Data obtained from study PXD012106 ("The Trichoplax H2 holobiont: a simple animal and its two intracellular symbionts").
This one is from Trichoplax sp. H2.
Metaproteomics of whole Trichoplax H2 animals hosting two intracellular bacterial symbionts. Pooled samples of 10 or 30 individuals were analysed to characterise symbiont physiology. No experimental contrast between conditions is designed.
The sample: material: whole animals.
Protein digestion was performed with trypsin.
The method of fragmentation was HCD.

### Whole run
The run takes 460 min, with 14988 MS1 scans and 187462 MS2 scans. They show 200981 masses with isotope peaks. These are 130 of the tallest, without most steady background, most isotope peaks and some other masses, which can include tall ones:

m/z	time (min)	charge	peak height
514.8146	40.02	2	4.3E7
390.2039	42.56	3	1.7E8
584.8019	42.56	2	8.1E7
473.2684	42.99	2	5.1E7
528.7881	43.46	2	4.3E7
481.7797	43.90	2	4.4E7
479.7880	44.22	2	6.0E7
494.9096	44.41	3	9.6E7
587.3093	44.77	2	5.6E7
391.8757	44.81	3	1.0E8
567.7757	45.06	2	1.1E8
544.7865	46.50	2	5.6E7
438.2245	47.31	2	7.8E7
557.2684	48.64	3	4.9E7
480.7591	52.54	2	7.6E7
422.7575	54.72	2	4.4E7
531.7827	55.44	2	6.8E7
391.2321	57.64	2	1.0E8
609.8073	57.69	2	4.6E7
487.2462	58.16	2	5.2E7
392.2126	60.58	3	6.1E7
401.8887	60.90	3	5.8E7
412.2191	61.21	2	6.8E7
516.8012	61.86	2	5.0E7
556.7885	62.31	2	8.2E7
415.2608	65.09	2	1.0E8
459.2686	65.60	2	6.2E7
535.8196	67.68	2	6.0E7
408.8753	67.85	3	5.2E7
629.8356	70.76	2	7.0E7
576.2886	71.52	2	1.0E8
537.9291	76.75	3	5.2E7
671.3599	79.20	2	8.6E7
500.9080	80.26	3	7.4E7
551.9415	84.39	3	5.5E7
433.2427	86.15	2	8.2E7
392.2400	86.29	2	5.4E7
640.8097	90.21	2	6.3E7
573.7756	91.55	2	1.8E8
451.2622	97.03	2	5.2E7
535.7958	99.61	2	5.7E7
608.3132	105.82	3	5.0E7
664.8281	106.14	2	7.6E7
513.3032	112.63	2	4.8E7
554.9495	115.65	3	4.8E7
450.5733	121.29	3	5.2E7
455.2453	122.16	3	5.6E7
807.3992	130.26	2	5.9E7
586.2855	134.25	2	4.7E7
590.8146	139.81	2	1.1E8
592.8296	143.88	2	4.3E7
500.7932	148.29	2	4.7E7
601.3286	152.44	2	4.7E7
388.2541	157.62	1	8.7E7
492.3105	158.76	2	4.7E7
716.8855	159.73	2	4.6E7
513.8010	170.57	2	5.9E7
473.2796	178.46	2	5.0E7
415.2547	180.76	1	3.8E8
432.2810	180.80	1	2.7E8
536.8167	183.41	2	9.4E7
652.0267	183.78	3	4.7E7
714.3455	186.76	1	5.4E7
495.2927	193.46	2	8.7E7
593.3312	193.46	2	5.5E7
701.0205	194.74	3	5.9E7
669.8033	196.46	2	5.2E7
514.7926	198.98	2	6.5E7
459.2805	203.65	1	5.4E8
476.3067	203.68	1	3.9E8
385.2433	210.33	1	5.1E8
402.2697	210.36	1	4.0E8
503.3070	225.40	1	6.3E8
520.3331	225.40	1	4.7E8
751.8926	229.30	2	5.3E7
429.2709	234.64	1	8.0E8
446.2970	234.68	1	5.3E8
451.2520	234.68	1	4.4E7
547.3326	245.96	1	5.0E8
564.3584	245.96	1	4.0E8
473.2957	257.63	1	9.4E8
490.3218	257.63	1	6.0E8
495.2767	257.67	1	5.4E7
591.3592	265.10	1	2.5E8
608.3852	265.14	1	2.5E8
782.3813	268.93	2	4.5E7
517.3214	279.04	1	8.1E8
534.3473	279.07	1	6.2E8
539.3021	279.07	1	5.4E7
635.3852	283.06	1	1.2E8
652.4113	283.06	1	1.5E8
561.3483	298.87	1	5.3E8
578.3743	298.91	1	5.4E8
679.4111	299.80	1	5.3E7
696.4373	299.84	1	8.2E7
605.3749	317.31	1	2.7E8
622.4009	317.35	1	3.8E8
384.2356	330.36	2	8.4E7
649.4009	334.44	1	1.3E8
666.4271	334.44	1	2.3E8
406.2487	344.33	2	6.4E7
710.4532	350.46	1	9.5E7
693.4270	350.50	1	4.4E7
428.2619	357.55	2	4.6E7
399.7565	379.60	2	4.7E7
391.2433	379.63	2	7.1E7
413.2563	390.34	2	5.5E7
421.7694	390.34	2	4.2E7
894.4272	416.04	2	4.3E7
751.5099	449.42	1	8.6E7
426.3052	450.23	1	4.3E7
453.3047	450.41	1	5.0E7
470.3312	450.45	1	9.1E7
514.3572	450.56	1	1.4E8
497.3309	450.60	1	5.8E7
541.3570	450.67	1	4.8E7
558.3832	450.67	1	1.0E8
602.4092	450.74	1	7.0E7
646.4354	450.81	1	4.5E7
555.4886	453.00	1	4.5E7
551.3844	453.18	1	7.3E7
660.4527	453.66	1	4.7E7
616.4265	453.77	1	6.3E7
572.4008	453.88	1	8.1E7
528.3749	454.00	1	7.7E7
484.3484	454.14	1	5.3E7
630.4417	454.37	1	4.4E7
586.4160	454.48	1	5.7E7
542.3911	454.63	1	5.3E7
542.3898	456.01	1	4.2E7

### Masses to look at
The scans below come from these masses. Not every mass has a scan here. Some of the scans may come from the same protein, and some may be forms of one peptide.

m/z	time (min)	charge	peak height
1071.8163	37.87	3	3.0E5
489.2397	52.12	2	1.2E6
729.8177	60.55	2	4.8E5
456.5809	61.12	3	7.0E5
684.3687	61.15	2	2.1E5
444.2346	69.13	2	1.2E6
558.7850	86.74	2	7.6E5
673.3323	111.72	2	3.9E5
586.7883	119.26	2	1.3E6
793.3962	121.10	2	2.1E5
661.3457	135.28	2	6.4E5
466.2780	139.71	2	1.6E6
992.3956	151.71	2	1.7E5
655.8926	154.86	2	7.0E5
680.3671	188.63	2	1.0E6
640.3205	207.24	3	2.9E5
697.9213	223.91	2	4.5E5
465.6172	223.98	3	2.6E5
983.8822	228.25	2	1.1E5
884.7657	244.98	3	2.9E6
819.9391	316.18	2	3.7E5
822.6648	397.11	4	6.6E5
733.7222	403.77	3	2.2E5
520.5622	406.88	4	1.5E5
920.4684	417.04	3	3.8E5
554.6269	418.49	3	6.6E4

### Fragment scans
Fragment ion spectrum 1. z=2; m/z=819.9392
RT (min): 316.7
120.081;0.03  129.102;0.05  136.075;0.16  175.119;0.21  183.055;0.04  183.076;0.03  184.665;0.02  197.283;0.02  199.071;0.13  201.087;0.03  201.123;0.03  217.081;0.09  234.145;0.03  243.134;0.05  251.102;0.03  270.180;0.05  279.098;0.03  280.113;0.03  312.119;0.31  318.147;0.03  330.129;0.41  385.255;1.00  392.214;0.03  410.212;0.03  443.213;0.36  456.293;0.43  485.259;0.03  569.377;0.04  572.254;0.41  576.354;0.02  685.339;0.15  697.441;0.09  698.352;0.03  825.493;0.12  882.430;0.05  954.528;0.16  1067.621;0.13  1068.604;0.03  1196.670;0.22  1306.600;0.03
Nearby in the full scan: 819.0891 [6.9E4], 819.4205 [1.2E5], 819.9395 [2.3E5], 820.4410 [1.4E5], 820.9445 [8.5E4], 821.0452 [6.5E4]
Proposed peptide: [Acetyl]-ASEIEIEQQLAPLR, 99%
Fragment matches: y_3 385.255 | y_4 456.293 | b_5 572.254 | b_3 330.129 | b_4 443.213 | b_3-H2O 312.119 | y_10 1196.670 | y_1 175.119 | y_8 954.528 | b_6 685.339 | y_9 1067.621 | int(SE-H2O) 199.071 | y_7 825.493 | y_6 697.441 | int(SE) 217.081 | int(EI) 243.134 | y_5 569.377 | b_2 201.087 | int(EIEI) 485.259 | b_2-H2O 183.076

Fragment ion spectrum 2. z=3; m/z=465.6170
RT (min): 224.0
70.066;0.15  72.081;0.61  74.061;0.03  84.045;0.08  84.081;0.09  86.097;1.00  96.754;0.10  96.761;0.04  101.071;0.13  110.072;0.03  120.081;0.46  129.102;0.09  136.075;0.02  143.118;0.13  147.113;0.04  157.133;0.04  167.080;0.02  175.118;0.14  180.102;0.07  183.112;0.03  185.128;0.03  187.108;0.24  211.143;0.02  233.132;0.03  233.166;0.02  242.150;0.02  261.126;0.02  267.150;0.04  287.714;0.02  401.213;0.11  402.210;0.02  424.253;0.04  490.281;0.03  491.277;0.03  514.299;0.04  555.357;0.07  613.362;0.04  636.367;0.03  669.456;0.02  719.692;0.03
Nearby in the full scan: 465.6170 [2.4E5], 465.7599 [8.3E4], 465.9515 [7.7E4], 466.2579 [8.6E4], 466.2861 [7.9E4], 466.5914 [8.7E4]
Proposed peptide: IQTVIVQVLPER, 98%
Fragment matches: imm(L/I) 86.097 | imm(V) 72.081 | imm(P) 70.066 | y_1 175.118 | imm(Q) 101.071 | y_3 401.213 | imm(E-H2O) 84.045 | b_5 555.357 | y_5 613.362 | y_4 514.299 | b_4-H2O 424.253 | imm(T) 74.061 | b_2 242.150 | int(LP) 211.143

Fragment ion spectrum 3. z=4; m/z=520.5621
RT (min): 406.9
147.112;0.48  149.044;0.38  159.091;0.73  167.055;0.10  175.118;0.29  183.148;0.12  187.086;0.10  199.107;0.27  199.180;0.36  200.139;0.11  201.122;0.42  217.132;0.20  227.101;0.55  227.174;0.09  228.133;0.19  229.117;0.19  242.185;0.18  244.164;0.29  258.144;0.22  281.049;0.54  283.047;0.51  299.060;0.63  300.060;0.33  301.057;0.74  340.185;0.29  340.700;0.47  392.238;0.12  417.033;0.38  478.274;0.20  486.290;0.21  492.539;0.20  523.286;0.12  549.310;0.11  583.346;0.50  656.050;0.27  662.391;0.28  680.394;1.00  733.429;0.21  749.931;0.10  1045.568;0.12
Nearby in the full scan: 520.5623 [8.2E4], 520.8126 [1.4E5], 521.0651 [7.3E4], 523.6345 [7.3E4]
Proposed peptide: IPEIKPFVAYIKPPPIEK, 90%
Fragment matches: y_6 680.394 | y_5 583.346 | y_1 147.112 | y_6^2 340.700 | b_3 340.185 | y_6-H2O 662.391 | y_17^3 656.050 | y_2-H2O 258.144 | y_4 486.290 | a_2 183.148 | y_13^2 749.931

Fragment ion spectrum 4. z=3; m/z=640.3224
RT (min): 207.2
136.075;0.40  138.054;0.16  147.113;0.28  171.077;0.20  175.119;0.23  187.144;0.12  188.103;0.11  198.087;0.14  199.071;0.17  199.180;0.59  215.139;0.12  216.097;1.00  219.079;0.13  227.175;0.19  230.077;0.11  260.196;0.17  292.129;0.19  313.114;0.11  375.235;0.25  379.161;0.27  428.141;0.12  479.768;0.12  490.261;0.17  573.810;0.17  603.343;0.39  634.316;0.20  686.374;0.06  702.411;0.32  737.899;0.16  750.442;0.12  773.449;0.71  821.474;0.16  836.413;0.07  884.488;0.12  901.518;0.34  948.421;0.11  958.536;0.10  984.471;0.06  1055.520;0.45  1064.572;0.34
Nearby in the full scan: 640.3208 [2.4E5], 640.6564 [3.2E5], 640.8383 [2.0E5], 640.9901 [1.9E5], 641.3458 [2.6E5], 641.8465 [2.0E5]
Proposed peptide: unassigned
Part of the spectrum fits: TNYQAVLDSIR (2+, m/z 640.33): y_1 175.119 | b_2 216.097 | y_3 375.235 | b_3 379.161 | y_4 490.261 | y_5 603.343 | y_6 702.411 | y_7 773.449 | y_9 1064.572

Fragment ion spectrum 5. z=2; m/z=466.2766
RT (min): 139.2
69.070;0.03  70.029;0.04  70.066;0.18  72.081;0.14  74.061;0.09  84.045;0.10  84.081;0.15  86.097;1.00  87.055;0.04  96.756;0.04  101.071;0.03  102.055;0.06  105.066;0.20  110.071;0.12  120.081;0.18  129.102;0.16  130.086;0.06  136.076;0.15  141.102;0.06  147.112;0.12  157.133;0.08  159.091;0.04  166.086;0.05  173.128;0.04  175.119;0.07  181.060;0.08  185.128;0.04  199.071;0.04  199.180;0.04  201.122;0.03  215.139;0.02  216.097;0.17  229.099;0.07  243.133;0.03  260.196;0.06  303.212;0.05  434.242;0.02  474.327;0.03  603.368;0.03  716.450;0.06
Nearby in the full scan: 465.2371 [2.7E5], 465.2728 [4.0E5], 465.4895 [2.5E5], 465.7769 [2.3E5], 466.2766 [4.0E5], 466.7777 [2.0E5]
Proposed peptide: SQLETLLK, 99%
Fragment matches: imm(L/I) 86.097 | b_2 216.097 | y_1-H2O 129.102 | imm(K-NH3) 84.081 | y_1 147.112 | imm(E-H2O) 84.045 | imm(T) 74.061 | y_6 716.450 | y_1-NH3 130.086 | imm(E) 102.055 | y_2 260.196 | b_2-NH3 199.071 | y_5 603.368 | imm(Q) 101.071 | y_4 474.327

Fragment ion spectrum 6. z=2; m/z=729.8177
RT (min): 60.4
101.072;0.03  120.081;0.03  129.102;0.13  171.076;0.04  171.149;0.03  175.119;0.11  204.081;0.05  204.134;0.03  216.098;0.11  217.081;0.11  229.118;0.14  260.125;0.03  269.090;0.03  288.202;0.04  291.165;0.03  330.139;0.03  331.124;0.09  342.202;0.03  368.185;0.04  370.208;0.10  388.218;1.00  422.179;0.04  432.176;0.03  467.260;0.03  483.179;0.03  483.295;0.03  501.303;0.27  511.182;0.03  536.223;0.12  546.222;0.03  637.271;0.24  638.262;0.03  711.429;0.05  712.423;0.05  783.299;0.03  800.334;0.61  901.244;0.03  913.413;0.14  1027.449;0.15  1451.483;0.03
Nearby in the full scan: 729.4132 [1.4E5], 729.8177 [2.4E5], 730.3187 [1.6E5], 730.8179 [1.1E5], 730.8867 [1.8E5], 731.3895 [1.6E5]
Proposed peptide: TDNTNIYTNSC[Carbamidomethyl]R, 99%
Fragment matches: y_6 800.334 | y_5 637.271 | y_8 1027.449 | y_7 913.413 | y_4 536.223 | int(NT) 216.098 | y_1 175.119 | b_2 217.081 | b_3 331.124 | y_3 422.179 | b_4 432.176 | y_6-NH3 783.299 | int(NTN) 330.139

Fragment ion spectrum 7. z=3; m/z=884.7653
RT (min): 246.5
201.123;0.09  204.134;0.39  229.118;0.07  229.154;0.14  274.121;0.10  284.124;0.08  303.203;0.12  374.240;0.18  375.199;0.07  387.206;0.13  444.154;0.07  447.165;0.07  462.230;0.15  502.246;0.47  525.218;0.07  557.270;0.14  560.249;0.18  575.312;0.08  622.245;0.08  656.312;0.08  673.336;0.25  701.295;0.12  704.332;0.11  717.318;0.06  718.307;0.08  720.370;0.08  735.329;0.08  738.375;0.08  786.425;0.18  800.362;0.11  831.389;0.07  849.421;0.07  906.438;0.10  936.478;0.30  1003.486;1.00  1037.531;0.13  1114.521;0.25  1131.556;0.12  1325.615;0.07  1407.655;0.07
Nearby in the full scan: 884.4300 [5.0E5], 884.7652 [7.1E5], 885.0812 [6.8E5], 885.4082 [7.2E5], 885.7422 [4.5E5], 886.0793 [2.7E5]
Proposed peptide: TGQC[Carbamidomethyl]LIIGTYENGIQPGEC[Carbamidomethyl]SVAVGK picked at isotope +1, 90%
Fragment matches: y_10 1003.486 | y_10^2 502.246 | y_2 204.134 | y_11-NH3 1114.521 | b_6 673.336 | b_7 786.425 | b_5 560.249 | y_4 374.240 | y_11-H2O^2 557.270 | int(C[Carbamidomethyl]LI) 387.206 | y_20-H2O^2 1037.531 | y_11 1131.556 | y_3 303.203 | int(C[Carbamidomethyl]L) 274.121 | y_9 906.438 | y_7 720.370 | b_6-NH3 656.312 | int(PGE) 284.124 | b_4 447.165 | y_8 849.421 | int(PGEC[Carbamidomethyl]) 444.154 | b_13 1407.655

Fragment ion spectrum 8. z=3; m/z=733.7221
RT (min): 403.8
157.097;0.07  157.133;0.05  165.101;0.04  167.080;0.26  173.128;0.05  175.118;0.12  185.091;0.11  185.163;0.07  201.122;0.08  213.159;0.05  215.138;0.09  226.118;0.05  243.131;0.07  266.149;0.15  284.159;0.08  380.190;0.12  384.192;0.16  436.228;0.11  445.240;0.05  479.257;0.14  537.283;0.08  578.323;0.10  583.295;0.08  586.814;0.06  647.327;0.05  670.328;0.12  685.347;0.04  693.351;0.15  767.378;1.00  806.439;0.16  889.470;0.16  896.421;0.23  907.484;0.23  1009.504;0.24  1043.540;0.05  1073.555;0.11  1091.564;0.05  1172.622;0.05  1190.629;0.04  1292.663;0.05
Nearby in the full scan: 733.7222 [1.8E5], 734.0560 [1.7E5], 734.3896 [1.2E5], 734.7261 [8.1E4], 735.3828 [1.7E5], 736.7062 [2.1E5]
Proposed peptide: EIHVVDITPSVIEPSFGFGR, 99%
Fragment matches: y_7 767.378 | int(PS-H2O) 167.080 | y_9 1009.504 | y_8 896.421 | b_8 907.484 | y_7^2 384.192 | b_7 806.439 | b_8-H2O 889.470 | b_6 693.351 | int(PSV-H2O) 266.149 | b_4 479.257 | y_6 670.328 | b_3 380.190 | y_1 175.118 | int(PS) 185.091 | y_4 436.228 | b_10-H2O 1073.555 | b_5 578.323 | a_2 215.138 | int(PSV) 284.159 | b_10-H2O^2 537.283 | y_5 583.295 | int(VI-CO) 185.163 | int(PS-CO) 157.097 | b_2 243.131 | b_11-H2O^2 586.814 | y_12 1292.663 | b_10 1091.564 | b_8-H2O^2 445.240 | b_11-H2O 1172.622 | int(VI) 213.159 | b_11 1190.629

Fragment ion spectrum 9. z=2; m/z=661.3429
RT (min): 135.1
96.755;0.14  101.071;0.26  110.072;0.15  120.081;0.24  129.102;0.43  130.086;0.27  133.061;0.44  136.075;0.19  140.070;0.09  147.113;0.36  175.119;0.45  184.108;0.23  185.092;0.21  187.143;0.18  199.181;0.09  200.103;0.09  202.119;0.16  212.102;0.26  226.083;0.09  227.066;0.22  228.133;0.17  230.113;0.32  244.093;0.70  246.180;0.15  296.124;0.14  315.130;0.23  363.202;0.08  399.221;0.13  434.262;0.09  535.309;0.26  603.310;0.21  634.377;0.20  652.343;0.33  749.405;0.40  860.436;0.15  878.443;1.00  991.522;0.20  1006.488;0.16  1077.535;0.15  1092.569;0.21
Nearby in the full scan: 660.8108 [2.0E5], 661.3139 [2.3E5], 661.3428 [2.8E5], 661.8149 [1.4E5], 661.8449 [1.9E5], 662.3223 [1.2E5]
Proposed peptide: QTTLEDVTSTVK, 99%
Fragment matches: y_8 878.443 | y_1-H2O 129.102 | y_7 749.405 | y_1 147.113 | precursor-H2O^2 652.343 | b_2 230.113 | y_1-NH3 130.086 | b_2-H2O 212.102 | y_5 535.309 | a_1 101.071 | y_10 1092.569 | y_6 634.377 | y_9 991.522 | a_2 202.119 | y_8-H2O 860.436 | y_2 246.180 | y_4 434.262
Likely co-fragmented peptide: DQAQFQAELDR (2+, m/z 660.81): y_1 175.119 | b_2 244.093 | b_3 315.130 | y_5 603.310 | y_8 1006.488 | y_9 1077.535

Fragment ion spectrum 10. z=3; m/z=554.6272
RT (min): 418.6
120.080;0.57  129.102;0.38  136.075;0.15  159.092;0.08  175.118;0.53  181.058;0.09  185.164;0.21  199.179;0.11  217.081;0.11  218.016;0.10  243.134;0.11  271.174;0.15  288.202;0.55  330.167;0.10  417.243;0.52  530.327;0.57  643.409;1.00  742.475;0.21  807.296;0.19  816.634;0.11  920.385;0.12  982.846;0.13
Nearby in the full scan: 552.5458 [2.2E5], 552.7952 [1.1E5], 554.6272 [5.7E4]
Proposed peptide: SELC[Carbamidomethyl]DMALVLLEIR, 99%
Fragment matches: y_5 643.409 | y_4 530.327 | y_2 288.202 | y_1 175.118 | y_3 417.243 | y_6 742.475 | b_7 807.296 | y_2-NH3 271.174 | b_8 920.385 | int(EL) 243.134 | b_2 217.081 | b_3 330.167

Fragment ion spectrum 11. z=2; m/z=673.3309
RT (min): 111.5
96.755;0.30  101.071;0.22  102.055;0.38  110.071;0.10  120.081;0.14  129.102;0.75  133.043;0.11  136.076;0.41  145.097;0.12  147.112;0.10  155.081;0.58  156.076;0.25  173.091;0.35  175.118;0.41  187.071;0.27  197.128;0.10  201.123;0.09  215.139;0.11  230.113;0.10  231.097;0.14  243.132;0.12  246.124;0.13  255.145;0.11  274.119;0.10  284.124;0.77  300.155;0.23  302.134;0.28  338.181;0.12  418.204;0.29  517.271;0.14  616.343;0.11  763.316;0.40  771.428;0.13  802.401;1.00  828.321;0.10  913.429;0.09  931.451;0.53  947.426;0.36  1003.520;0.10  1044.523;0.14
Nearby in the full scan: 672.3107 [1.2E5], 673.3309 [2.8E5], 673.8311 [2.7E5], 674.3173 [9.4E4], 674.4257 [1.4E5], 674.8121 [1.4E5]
Proposed peptide: not identified

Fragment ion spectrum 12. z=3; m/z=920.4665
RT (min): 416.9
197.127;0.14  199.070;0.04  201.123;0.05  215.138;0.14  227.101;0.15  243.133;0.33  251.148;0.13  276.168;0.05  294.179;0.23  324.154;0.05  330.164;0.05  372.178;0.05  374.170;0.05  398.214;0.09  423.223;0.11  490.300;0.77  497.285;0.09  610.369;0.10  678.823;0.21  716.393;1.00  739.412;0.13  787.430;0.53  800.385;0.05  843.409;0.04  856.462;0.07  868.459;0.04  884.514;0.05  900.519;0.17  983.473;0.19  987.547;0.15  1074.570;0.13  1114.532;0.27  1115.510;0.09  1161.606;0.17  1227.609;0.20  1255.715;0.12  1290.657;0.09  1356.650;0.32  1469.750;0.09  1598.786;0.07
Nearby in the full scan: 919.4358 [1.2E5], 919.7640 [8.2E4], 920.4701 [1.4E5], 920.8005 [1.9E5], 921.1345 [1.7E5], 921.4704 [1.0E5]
Proposed peptide: LHFVLEEDMLEIESSSLAPEPVFK, 99%
Fragment matches: y_6 716.393 | y_4 490.300 | y_7 787.430 | int(LE) 243.133 | b_11 1356.650 | b_9 1114.532 | y_2 294.179 | b_11^2 678.823 | b_10 1227.609 | b_8 983.473 | y_11 1161.606 | y_8 900.519 | int(PE) 227.101 | y_9 987.547 | int(LE-CO) 215.138 | y_3^2 197.127 | b_2 251.148 | y_10 1074.570 | b_6 739.412 | int(PEPV) 423.223 | b_5 610.369 | y_12 1290.657 | b_3 398.214 | b_4 497.285 | b_12 1469.750 | b_13 1598.786 | int(PEP) 324.154 | int(SL) 201.123 | int(IES) 330.164 | int(MLE) 374.170 | y_2-H2O 276.168 | b_7 868.459 | b_14^2 843.409

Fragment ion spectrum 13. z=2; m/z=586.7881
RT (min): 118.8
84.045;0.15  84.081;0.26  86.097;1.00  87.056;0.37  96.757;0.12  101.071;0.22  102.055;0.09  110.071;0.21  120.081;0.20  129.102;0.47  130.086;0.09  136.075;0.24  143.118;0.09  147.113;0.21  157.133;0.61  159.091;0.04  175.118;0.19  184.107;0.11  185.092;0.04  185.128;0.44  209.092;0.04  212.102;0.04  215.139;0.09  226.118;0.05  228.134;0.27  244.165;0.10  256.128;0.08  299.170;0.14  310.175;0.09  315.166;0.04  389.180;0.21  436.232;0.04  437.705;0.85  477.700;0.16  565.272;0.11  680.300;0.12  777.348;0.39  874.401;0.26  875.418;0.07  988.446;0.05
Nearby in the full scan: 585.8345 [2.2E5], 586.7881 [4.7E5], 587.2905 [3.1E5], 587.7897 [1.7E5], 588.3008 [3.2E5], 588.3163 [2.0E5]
Proposed peptide: ALNPPDEFNR, 99%
Fragment matches: imm(L/I) 86.097 | y_7^2 437.705 | a_2 157.133 | b_2 185.128 | y_6 777.348 | imm(N) 87.056 | int(LN) 228.134 | y_7 874.401 | y_6^2 389.180 | imm(F) 120.081 | y_1 175.118 | imm(E-H2O) 84.045 | b_3 299.170 | y_5 680.300 | y_4 565.272 | int(NP-CO) 184.107 | imm(E) 102.055 | y_8 988.446 | int(NP) 212.102 | y_3 436.232

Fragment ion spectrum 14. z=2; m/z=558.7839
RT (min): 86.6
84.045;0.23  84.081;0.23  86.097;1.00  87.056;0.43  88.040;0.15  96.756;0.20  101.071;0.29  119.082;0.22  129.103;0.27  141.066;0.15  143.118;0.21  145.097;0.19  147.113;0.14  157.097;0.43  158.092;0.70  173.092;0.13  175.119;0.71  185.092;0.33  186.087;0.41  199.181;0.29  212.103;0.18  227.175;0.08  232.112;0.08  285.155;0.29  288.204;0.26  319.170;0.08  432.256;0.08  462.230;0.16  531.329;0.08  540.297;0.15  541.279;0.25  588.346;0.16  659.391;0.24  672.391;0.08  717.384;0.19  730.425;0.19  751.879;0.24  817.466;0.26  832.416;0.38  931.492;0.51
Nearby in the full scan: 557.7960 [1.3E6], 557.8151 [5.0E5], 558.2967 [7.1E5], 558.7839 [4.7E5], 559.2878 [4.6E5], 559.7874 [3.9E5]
Proposed peptide: NAVDEGVIGSR, 99%
Fragment matches: imm(L/I) 86.097 | y_1 175.119 | a_2 158.092 | y_9 931.492 | a_1 87.056 | int(GV) 157.097 | b_2 186.087 | y_8 832.416 | b_3 285.155 | int(GV-CO) 129.103 | imm(E-H2O) 84.045 | y_7 717.384 | y_6 588.346 | imm(D) 88.040 | y_3 319.170 | y_5 531.329 | y_4 432.256

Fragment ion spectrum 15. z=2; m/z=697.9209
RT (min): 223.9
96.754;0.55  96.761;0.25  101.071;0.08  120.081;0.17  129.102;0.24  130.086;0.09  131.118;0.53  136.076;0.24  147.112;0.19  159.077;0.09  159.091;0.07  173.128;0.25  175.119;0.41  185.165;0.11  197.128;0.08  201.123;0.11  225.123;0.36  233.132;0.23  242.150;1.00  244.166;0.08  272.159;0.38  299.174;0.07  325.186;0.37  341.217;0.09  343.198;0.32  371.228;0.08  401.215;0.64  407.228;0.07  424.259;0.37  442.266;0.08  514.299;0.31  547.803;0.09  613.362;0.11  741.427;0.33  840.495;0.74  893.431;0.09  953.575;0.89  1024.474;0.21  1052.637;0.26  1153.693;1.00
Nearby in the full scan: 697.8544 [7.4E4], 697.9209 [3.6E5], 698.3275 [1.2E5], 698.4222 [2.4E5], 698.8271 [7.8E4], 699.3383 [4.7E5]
Same neutral mass as scan 2, in a different charge state and at about the same time. Recurring here: that scan's b_2, y_1, y_3, y_4 and y_5.
Proposed peptide: IQTVIVQVLPER, 99%
Fragment matches: y_10 1153.693 | b_2 242.150 | y_8 953.575 | y_7 840.495 | y_3 401.215 | y_1 175.119 | b_4-H2O 424.259 | b_3-H2O 325.186 | b_2-NH3 225.123 | y_6 741.427 | b_3 343.198 | y_4 514.299 | y_9 1052.637 | int(TV-CO) 173.128 | int(TV) 201.123 | y_5 613.362 | int(IVQ) 341.217 | imm(Q) 101.071 | b_4 442.266

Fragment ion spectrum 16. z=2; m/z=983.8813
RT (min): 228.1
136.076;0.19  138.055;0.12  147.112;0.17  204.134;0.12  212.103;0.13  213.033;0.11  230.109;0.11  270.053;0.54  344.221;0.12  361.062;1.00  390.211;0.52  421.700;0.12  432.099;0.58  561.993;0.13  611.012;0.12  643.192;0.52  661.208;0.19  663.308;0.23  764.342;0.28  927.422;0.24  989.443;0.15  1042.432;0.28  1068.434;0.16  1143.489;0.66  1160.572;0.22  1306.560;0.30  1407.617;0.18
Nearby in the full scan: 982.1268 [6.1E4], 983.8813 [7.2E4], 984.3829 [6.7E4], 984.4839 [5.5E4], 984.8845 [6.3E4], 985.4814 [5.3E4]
Proposed peptide: C[Pyro-carbamidomethyl]C[Carbamidomethyl]GAQTYTDYTGSEWGK, 75%
Fragment matches: b_3 361.062 | y_10 1143.489 | b_4 432.099 | b_6-H2O 643.192 | y_3 390.211 | y_11 1306.560 | y_9 1042.432 | y_8 927.422 | y_6 663.308 | imm(Y) 136.076 | b_6 661.208 | y_12 1407.617 | y_1 147.112 | y_2 204.134

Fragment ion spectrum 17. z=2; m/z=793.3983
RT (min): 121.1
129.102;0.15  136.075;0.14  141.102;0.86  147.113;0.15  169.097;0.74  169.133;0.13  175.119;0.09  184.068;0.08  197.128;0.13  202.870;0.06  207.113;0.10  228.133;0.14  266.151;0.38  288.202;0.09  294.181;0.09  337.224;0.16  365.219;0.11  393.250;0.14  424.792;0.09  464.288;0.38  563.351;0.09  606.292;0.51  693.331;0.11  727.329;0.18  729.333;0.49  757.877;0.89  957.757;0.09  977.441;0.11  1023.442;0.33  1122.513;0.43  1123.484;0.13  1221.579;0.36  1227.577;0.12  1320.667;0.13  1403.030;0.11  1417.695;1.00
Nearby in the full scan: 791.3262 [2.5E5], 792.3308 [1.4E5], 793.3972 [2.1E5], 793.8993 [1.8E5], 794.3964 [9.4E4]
Proposed peptide: APPVVVDNTSPGSSMK, 99%
Fragment matches: y_14 1417.695 | y_15^2 757.877 | a_2 141.102 | b_2 169.097 | y_6 606.292 | y_11 1122.513 | b_3 266.151 | b_5 464.288 | y_12 1221.579 | y_10 1023.442 | a_4 337.224 | y_1-H2O 129.102 | y_1 147.113 | int(PPVV) 393.250 | int(PV-CO) 169.133 | int(PV) 197.128 | y_13 1320.667 | b_4 365.219 | y_7 693.331 | int(PPV) 294.181 | b_6 563.351

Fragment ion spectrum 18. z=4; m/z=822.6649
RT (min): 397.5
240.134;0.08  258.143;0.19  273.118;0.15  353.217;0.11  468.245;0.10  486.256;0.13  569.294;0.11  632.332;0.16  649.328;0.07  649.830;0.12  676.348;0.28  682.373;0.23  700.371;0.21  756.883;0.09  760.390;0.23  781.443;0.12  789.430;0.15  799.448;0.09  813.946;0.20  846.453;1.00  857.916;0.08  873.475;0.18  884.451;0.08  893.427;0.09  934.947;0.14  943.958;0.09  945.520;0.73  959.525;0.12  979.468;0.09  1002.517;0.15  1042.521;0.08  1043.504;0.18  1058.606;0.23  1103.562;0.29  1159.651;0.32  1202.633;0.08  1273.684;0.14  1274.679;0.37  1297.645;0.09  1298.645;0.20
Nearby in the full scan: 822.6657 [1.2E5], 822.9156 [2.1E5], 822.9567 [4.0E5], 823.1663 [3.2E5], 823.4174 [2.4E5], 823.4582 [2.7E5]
Proposed peptide: LQDAVSM[Oxidation]LQEAVNNMINRPQWVPASWVSS picked at isotope +1, 20%; LQDAVSMLQEAVNNM[Oxidation]INRPQWVPASWVSS picked at isotope +1, 10%; NQSTRQSATQRPRMVAPPSYNTALNEITR, 10%
Fragment matches for the first candidate: y_12^2 700.371

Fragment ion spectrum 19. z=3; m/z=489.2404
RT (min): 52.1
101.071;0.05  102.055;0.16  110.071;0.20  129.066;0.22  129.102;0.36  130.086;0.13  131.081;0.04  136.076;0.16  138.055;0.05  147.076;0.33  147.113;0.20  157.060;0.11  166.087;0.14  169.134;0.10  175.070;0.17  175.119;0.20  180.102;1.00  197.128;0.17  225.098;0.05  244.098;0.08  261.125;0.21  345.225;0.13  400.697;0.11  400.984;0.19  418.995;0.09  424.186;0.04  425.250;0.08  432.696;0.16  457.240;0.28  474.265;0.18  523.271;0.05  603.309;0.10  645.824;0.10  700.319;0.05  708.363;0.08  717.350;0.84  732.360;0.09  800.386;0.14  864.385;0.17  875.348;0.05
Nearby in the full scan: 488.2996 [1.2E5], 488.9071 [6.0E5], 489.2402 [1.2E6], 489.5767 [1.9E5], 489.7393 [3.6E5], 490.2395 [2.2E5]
Proposed peptide: SSASSHSLGVNYQK picked at isotope +1, 80%
Fragment matches: y_1-H2O 129.102 | a_2 147.076 | y_1 147.113 | imm(H) 110.071 | b_2 175.070 | imm(Y) 136.076 | y_1-NH3 130.086 | b_2-H2O 157.060 | y_12^2 645.824 | y_6 708.363 | y_9^2 523.271 | imm(Q) 101.071

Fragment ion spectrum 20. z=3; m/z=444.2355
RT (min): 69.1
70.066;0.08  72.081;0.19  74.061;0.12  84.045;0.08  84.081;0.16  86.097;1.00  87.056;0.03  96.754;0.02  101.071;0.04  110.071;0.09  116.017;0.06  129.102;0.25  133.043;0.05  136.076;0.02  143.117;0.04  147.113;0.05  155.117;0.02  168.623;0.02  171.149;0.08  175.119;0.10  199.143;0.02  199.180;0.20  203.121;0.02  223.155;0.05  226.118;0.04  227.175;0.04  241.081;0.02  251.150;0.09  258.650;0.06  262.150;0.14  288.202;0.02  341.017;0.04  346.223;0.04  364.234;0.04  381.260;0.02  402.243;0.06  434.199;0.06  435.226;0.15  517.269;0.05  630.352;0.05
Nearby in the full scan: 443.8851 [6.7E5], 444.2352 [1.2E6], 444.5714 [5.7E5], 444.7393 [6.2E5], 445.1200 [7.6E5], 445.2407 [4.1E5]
Proposed peptide: LLADKNLEGDSR, 35%
Fragment matches: imm(L/I) 86.097 | a_2 199.180 | imm(K-NH3) 84.081 | y_2 262.150 | y_1 175.119 | imm(E-H2O) 84.045 | y_4 434.199 | b_2 227.175 | imm(N) 87.056

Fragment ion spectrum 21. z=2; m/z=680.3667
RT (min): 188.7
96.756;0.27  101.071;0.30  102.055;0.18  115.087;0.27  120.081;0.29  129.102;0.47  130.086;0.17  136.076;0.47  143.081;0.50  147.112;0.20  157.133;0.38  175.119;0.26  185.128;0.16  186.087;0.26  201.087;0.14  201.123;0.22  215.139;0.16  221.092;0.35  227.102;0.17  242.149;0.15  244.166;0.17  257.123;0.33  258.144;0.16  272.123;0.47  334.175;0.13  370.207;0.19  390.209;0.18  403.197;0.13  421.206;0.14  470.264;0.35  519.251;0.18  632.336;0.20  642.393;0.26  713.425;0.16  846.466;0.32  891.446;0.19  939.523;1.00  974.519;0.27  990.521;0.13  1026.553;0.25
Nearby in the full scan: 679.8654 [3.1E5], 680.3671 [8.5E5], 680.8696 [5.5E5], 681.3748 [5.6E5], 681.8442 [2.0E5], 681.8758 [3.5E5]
Proposed peptide: AAELQTLLETNR picked at isotope +1, 98%
Fragment matches: b_2 143.081 | b_3 272.123 | y_7 846.466 | imm(Q) 101.071 | y_8 974.519 | a_2 115.087 | y_1 175.119 | y_5 632.336 | imm(E) 102.055 | y_3 390.209 | y_4 519.251
Likely co-fragmented peptide: YGLSPEAPVLSAR (2+, m/z 680.37): b_2 221.092 | b_3 334.175 | b_4 421.206 | y_6 642.393 | y_7 713.425 | y_9 939.523 | y_10 1026.553

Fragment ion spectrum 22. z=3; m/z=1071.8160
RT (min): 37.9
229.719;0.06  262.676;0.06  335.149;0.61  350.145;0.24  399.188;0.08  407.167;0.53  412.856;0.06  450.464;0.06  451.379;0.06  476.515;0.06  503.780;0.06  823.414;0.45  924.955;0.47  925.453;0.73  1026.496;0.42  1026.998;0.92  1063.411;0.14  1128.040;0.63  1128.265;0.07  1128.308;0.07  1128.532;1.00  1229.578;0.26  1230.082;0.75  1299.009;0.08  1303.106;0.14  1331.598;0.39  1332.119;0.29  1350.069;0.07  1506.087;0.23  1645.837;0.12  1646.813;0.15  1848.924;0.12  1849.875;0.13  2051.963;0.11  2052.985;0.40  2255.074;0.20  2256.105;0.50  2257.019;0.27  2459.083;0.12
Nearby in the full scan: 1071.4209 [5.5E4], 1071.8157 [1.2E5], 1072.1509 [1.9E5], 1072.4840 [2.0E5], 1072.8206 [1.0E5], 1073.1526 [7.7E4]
Proposed peptide: no confident match

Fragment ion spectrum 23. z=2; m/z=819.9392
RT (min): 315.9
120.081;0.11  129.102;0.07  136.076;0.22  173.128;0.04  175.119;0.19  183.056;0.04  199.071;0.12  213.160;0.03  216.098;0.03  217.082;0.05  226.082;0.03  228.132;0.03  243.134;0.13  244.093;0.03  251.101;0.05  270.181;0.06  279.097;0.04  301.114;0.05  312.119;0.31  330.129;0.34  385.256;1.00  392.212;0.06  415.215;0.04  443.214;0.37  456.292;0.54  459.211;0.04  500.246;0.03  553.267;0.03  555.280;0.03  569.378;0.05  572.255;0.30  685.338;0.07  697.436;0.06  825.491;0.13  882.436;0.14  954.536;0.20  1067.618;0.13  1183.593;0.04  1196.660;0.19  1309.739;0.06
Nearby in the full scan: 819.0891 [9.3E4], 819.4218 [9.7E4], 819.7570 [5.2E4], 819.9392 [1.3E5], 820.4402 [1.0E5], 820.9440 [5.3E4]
Same precursor as scan 1. Recurring here: that scan's y_3, y_4, y_5, y_6, y_7, y_8, y_9 and y_10.
Proposed peptide: [Acetyl]-ASEIEIEQQLAPLR, 99%
Fragment matches: y_3 385.256 | y_4 456.292 | b_4 443.214 | b_3 330.129 | b_3-H2O 312.119 | b_5 572.255 | y_8 954.536 | y_1 175.119 | y_10 1196.660 | y_7 825.491 | y_9 1067.618 | int(EI) 243.134 | int(SE-H2O) 199.071 | b_6 685.338 | y_11 1309.739 | y_6 697.436 | y_5 569.378 | int(SE) 217.082 | a_4 415.215

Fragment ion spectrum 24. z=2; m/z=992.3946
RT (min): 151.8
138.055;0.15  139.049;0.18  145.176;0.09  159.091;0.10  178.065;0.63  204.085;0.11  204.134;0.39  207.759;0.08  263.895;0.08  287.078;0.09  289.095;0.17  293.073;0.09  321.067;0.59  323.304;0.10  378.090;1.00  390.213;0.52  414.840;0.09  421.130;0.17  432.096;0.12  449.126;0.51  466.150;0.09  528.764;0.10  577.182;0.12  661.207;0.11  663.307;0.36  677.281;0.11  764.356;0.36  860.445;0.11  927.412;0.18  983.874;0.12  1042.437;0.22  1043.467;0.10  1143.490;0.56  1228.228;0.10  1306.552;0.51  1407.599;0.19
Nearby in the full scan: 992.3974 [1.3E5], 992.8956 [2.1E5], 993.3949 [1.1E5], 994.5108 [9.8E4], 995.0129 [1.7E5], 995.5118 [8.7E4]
Proposed peptide: C[Carbamidomethyl]C[Carbamidomethyl]GAQTYTDYTGSEWGK, 99%
Fragment matches: b_3 378.090 | b_2 321.067 | y_10 1143.490 | y_3 390.213 | b_4 449.126 | y_11 1306.552 | y_2 204.134 | y_7 764.356 | y_6 663.307 | y_9 1042.437 | y_12 1407.599 | y_8 927.412 | a_4 421.130 | int(C[Carbamidomethyl]GA) 289.095 | b_5 577.182 | precursor-NH3^2 983.874 | b_6-NH3 661.207 | imm(W) 159.091 | a_2 293.073

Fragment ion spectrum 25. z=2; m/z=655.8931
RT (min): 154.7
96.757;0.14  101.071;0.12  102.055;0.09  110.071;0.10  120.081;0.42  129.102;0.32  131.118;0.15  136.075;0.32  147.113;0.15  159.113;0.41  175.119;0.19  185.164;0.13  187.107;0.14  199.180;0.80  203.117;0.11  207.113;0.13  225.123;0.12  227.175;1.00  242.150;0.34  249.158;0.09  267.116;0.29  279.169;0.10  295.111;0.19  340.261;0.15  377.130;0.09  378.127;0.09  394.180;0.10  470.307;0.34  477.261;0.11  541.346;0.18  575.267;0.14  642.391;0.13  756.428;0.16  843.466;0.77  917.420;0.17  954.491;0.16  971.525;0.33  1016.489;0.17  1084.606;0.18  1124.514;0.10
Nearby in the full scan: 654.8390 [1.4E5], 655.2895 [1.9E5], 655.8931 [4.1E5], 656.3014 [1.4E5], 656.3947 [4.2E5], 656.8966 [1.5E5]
Proposed peptide: ILLQSNTAPVVR, 99%
Fragment matches: b_2 227.175 | a_2 199.180 | y_8 843.466 | int(LQ) 242.150 | y_4 470.307 | y_9 971.525 | y_1 175.119 | y_5 541.346 | y_10 1084.606 | y_7 756.428 | y_9-NH3 954.491 | b_3 340.261 | y_6 642.391 | imm(Q) 101.071 | y_9-H2O^2 477.261

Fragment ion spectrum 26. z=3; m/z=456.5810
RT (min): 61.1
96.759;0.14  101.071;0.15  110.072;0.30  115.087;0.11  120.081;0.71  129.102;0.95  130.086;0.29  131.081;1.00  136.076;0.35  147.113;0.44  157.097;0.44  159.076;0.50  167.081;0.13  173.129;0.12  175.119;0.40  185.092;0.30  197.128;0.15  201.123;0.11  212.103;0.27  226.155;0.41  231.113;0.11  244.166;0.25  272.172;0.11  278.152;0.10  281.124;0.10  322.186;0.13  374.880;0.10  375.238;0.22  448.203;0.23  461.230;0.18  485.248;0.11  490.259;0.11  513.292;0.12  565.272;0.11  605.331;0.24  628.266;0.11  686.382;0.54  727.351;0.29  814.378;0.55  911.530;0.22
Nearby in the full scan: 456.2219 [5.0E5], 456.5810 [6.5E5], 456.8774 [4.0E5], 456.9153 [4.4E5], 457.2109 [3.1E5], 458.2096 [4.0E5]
Proposed peptide: SASPNPKPVDSLR, 99%
Fragment matches: a_2 131.081 | y_6 686.382 | b_2 159.076 | y_1 175.119 | y_11^2 605.331 | y_3 375.238 | y_8 911.530 | y_9^2 513.292 | y_4 490.259 | y_10^3 374.880

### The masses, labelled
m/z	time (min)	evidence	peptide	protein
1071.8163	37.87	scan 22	no label	-
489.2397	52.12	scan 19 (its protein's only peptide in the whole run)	SSASSHSLGVNYQK picked at isotope +1 (uncertain)	Centrosomal protein of 57 kDa (B3RYN7), if the peptide is right (rests on one peptide)
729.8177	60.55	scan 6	TDNTNIYTNSC[Carbamidomethyl]R	Tetraspanin (B3RLW7)
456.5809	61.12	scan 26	SASPNPKPVDSLR	ubiquitinyl hydrolase 1 (B3S1K4)
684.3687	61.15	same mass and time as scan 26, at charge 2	SASPNPKPVDSLR	ubiquitinyl hydrolase 1 (B3S1K4)
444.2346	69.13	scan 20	LLADKNLEGDSR (only a guess)	Glycine--tRNA ligase (B3SD13), if the peptide is right
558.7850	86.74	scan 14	NAVDEGVIGSR	Glycine--tRNA ligase (B3SD13)
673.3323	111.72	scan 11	no label	-
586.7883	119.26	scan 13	ALNPPDEFNR	Glycine--tRNA ligase (B3SD13)
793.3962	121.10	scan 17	APPVVVDNTSPGSSMK	MAGUK p55 subfamily member 7 (B3RRY8)
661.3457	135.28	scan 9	QTTLEDVTSTVK	Uncharacterized protein (B3RRM3)
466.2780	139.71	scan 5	SQLETLLK	Glycine--tRNA ligase (B3SD13)
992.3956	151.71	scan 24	C[Carbamidomethyl]C[Carbamidomethyl]GAQTYTDYTGSEWGK	Tetraspanin (B3RLW7)
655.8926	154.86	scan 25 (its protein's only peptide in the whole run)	ILLQSNTAPVVR	Centrosomal protein of 57 kDa (B3RYN7) (rests on one peptide)
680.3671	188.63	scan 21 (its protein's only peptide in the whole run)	AAELQTLLETNR picked at isotope +1	Centrosomal protein of 57 kDa (B3RYN7) (rests on one peptide)
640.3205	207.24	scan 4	no label	-
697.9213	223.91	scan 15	IQTVIVQVLPER	Uncharacterized protein (B3RRM3)
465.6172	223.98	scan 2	IQTVIVQVLPER	Uncharacterized protein (B3RRM3)
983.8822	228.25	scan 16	C[Pyro-carbamidomethyl]C[Carbamidomethyl]GAQTYTDYTGSEWGK (uncertain)	Tetraspanin (B3RLW7), if the peptide is right
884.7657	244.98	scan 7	TGQC[Carbamidomethyl]LIIGTYENGIQPGEC[Carbamidomethyl]SVAVGK picked at isotope +1	Profilin (B3RIX1)
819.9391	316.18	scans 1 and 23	[Acetyl]-ASEIEIEQQLAPLR	Glycine--tRNA ligase (B3SD13)
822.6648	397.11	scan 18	LQDAVSM[Oxidation]LQEAVNNMINRPQWVPASWVSS picked at isotope +1 (only a guess)	MAGUK p55 subfamily member 7 (B3RRY8), if the peptide is right
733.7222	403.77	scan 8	EIHVVDITPSVIEPSFGFGR	Glycine--tRNA ligase (B3SD13)
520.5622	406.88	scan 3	IPEIKPFVAYIKPPPIEK	MAGUK p55 subfamily member 7 (B3RRY8)
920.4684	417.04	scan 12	LHFVLEEDMLEIESSSLAPEPVFK	Glycine--tRNA ligase (B3SD13)
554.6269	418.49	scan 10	SELC[Carbamidomethyl]DMALVLLEIR	ubiquitinyl hydrolase 1 (B3S1K4)

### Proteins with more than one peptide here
- Scans 1, 5, 8, 12, 13, 14 and 23: 6 peptides of Glycine--tRNA ligase (TRIADDRAFT_33686, B3SD13, Trichoplax adhaerens). These scans cover residues 2-15, 58-75, 113-136, 340-350 and 508-527 of its 677 residues. Scan 20 may belong here too.
- Scans 2, 9 and 15: 2 peptides of Uncharacterized protein (TRIADDRAFT_54292, B3RRM3, Trichoplax adhaerens). These scans cover residues 21-32 and 71-82 of its 120 residues.
- Scans 3 and 17: 2 peptides of MAGUK p55 subfamily member 7 (TRIADDRAFT_54413, B3RRY8, Trichoplax adhaerens). These scans cover residues 119-134 and 459-476 of its 555 residues. Scan 18 may belong here too.
- Scans 6 and 24: 2 peptides of Tetraspanin (TRIADDRAFT_63519, B3RLW7, Trichoplax adhaerens). These scans cover residues 148-164 and 191-202 of its 248 residues. Scan 16 may belong here too.
- Scans 10 and 26: 2 peptides of ubiquitinyl hydrolase 1 (TRIADDRAFT_58322, B3S1K4, Trichoplax adhaerens). These scans cover residues 287-300 and 303-315 of its 1517 residues.
- Scans 21 and 25: 2 peptides of Centrosomal protein of 57 kDa (TRIADDRAFT_56621, B3RYN7, Trichoplax adhaerens). These scans cover residues 226-249 of its 469 residues. Scan 19 may belong here too.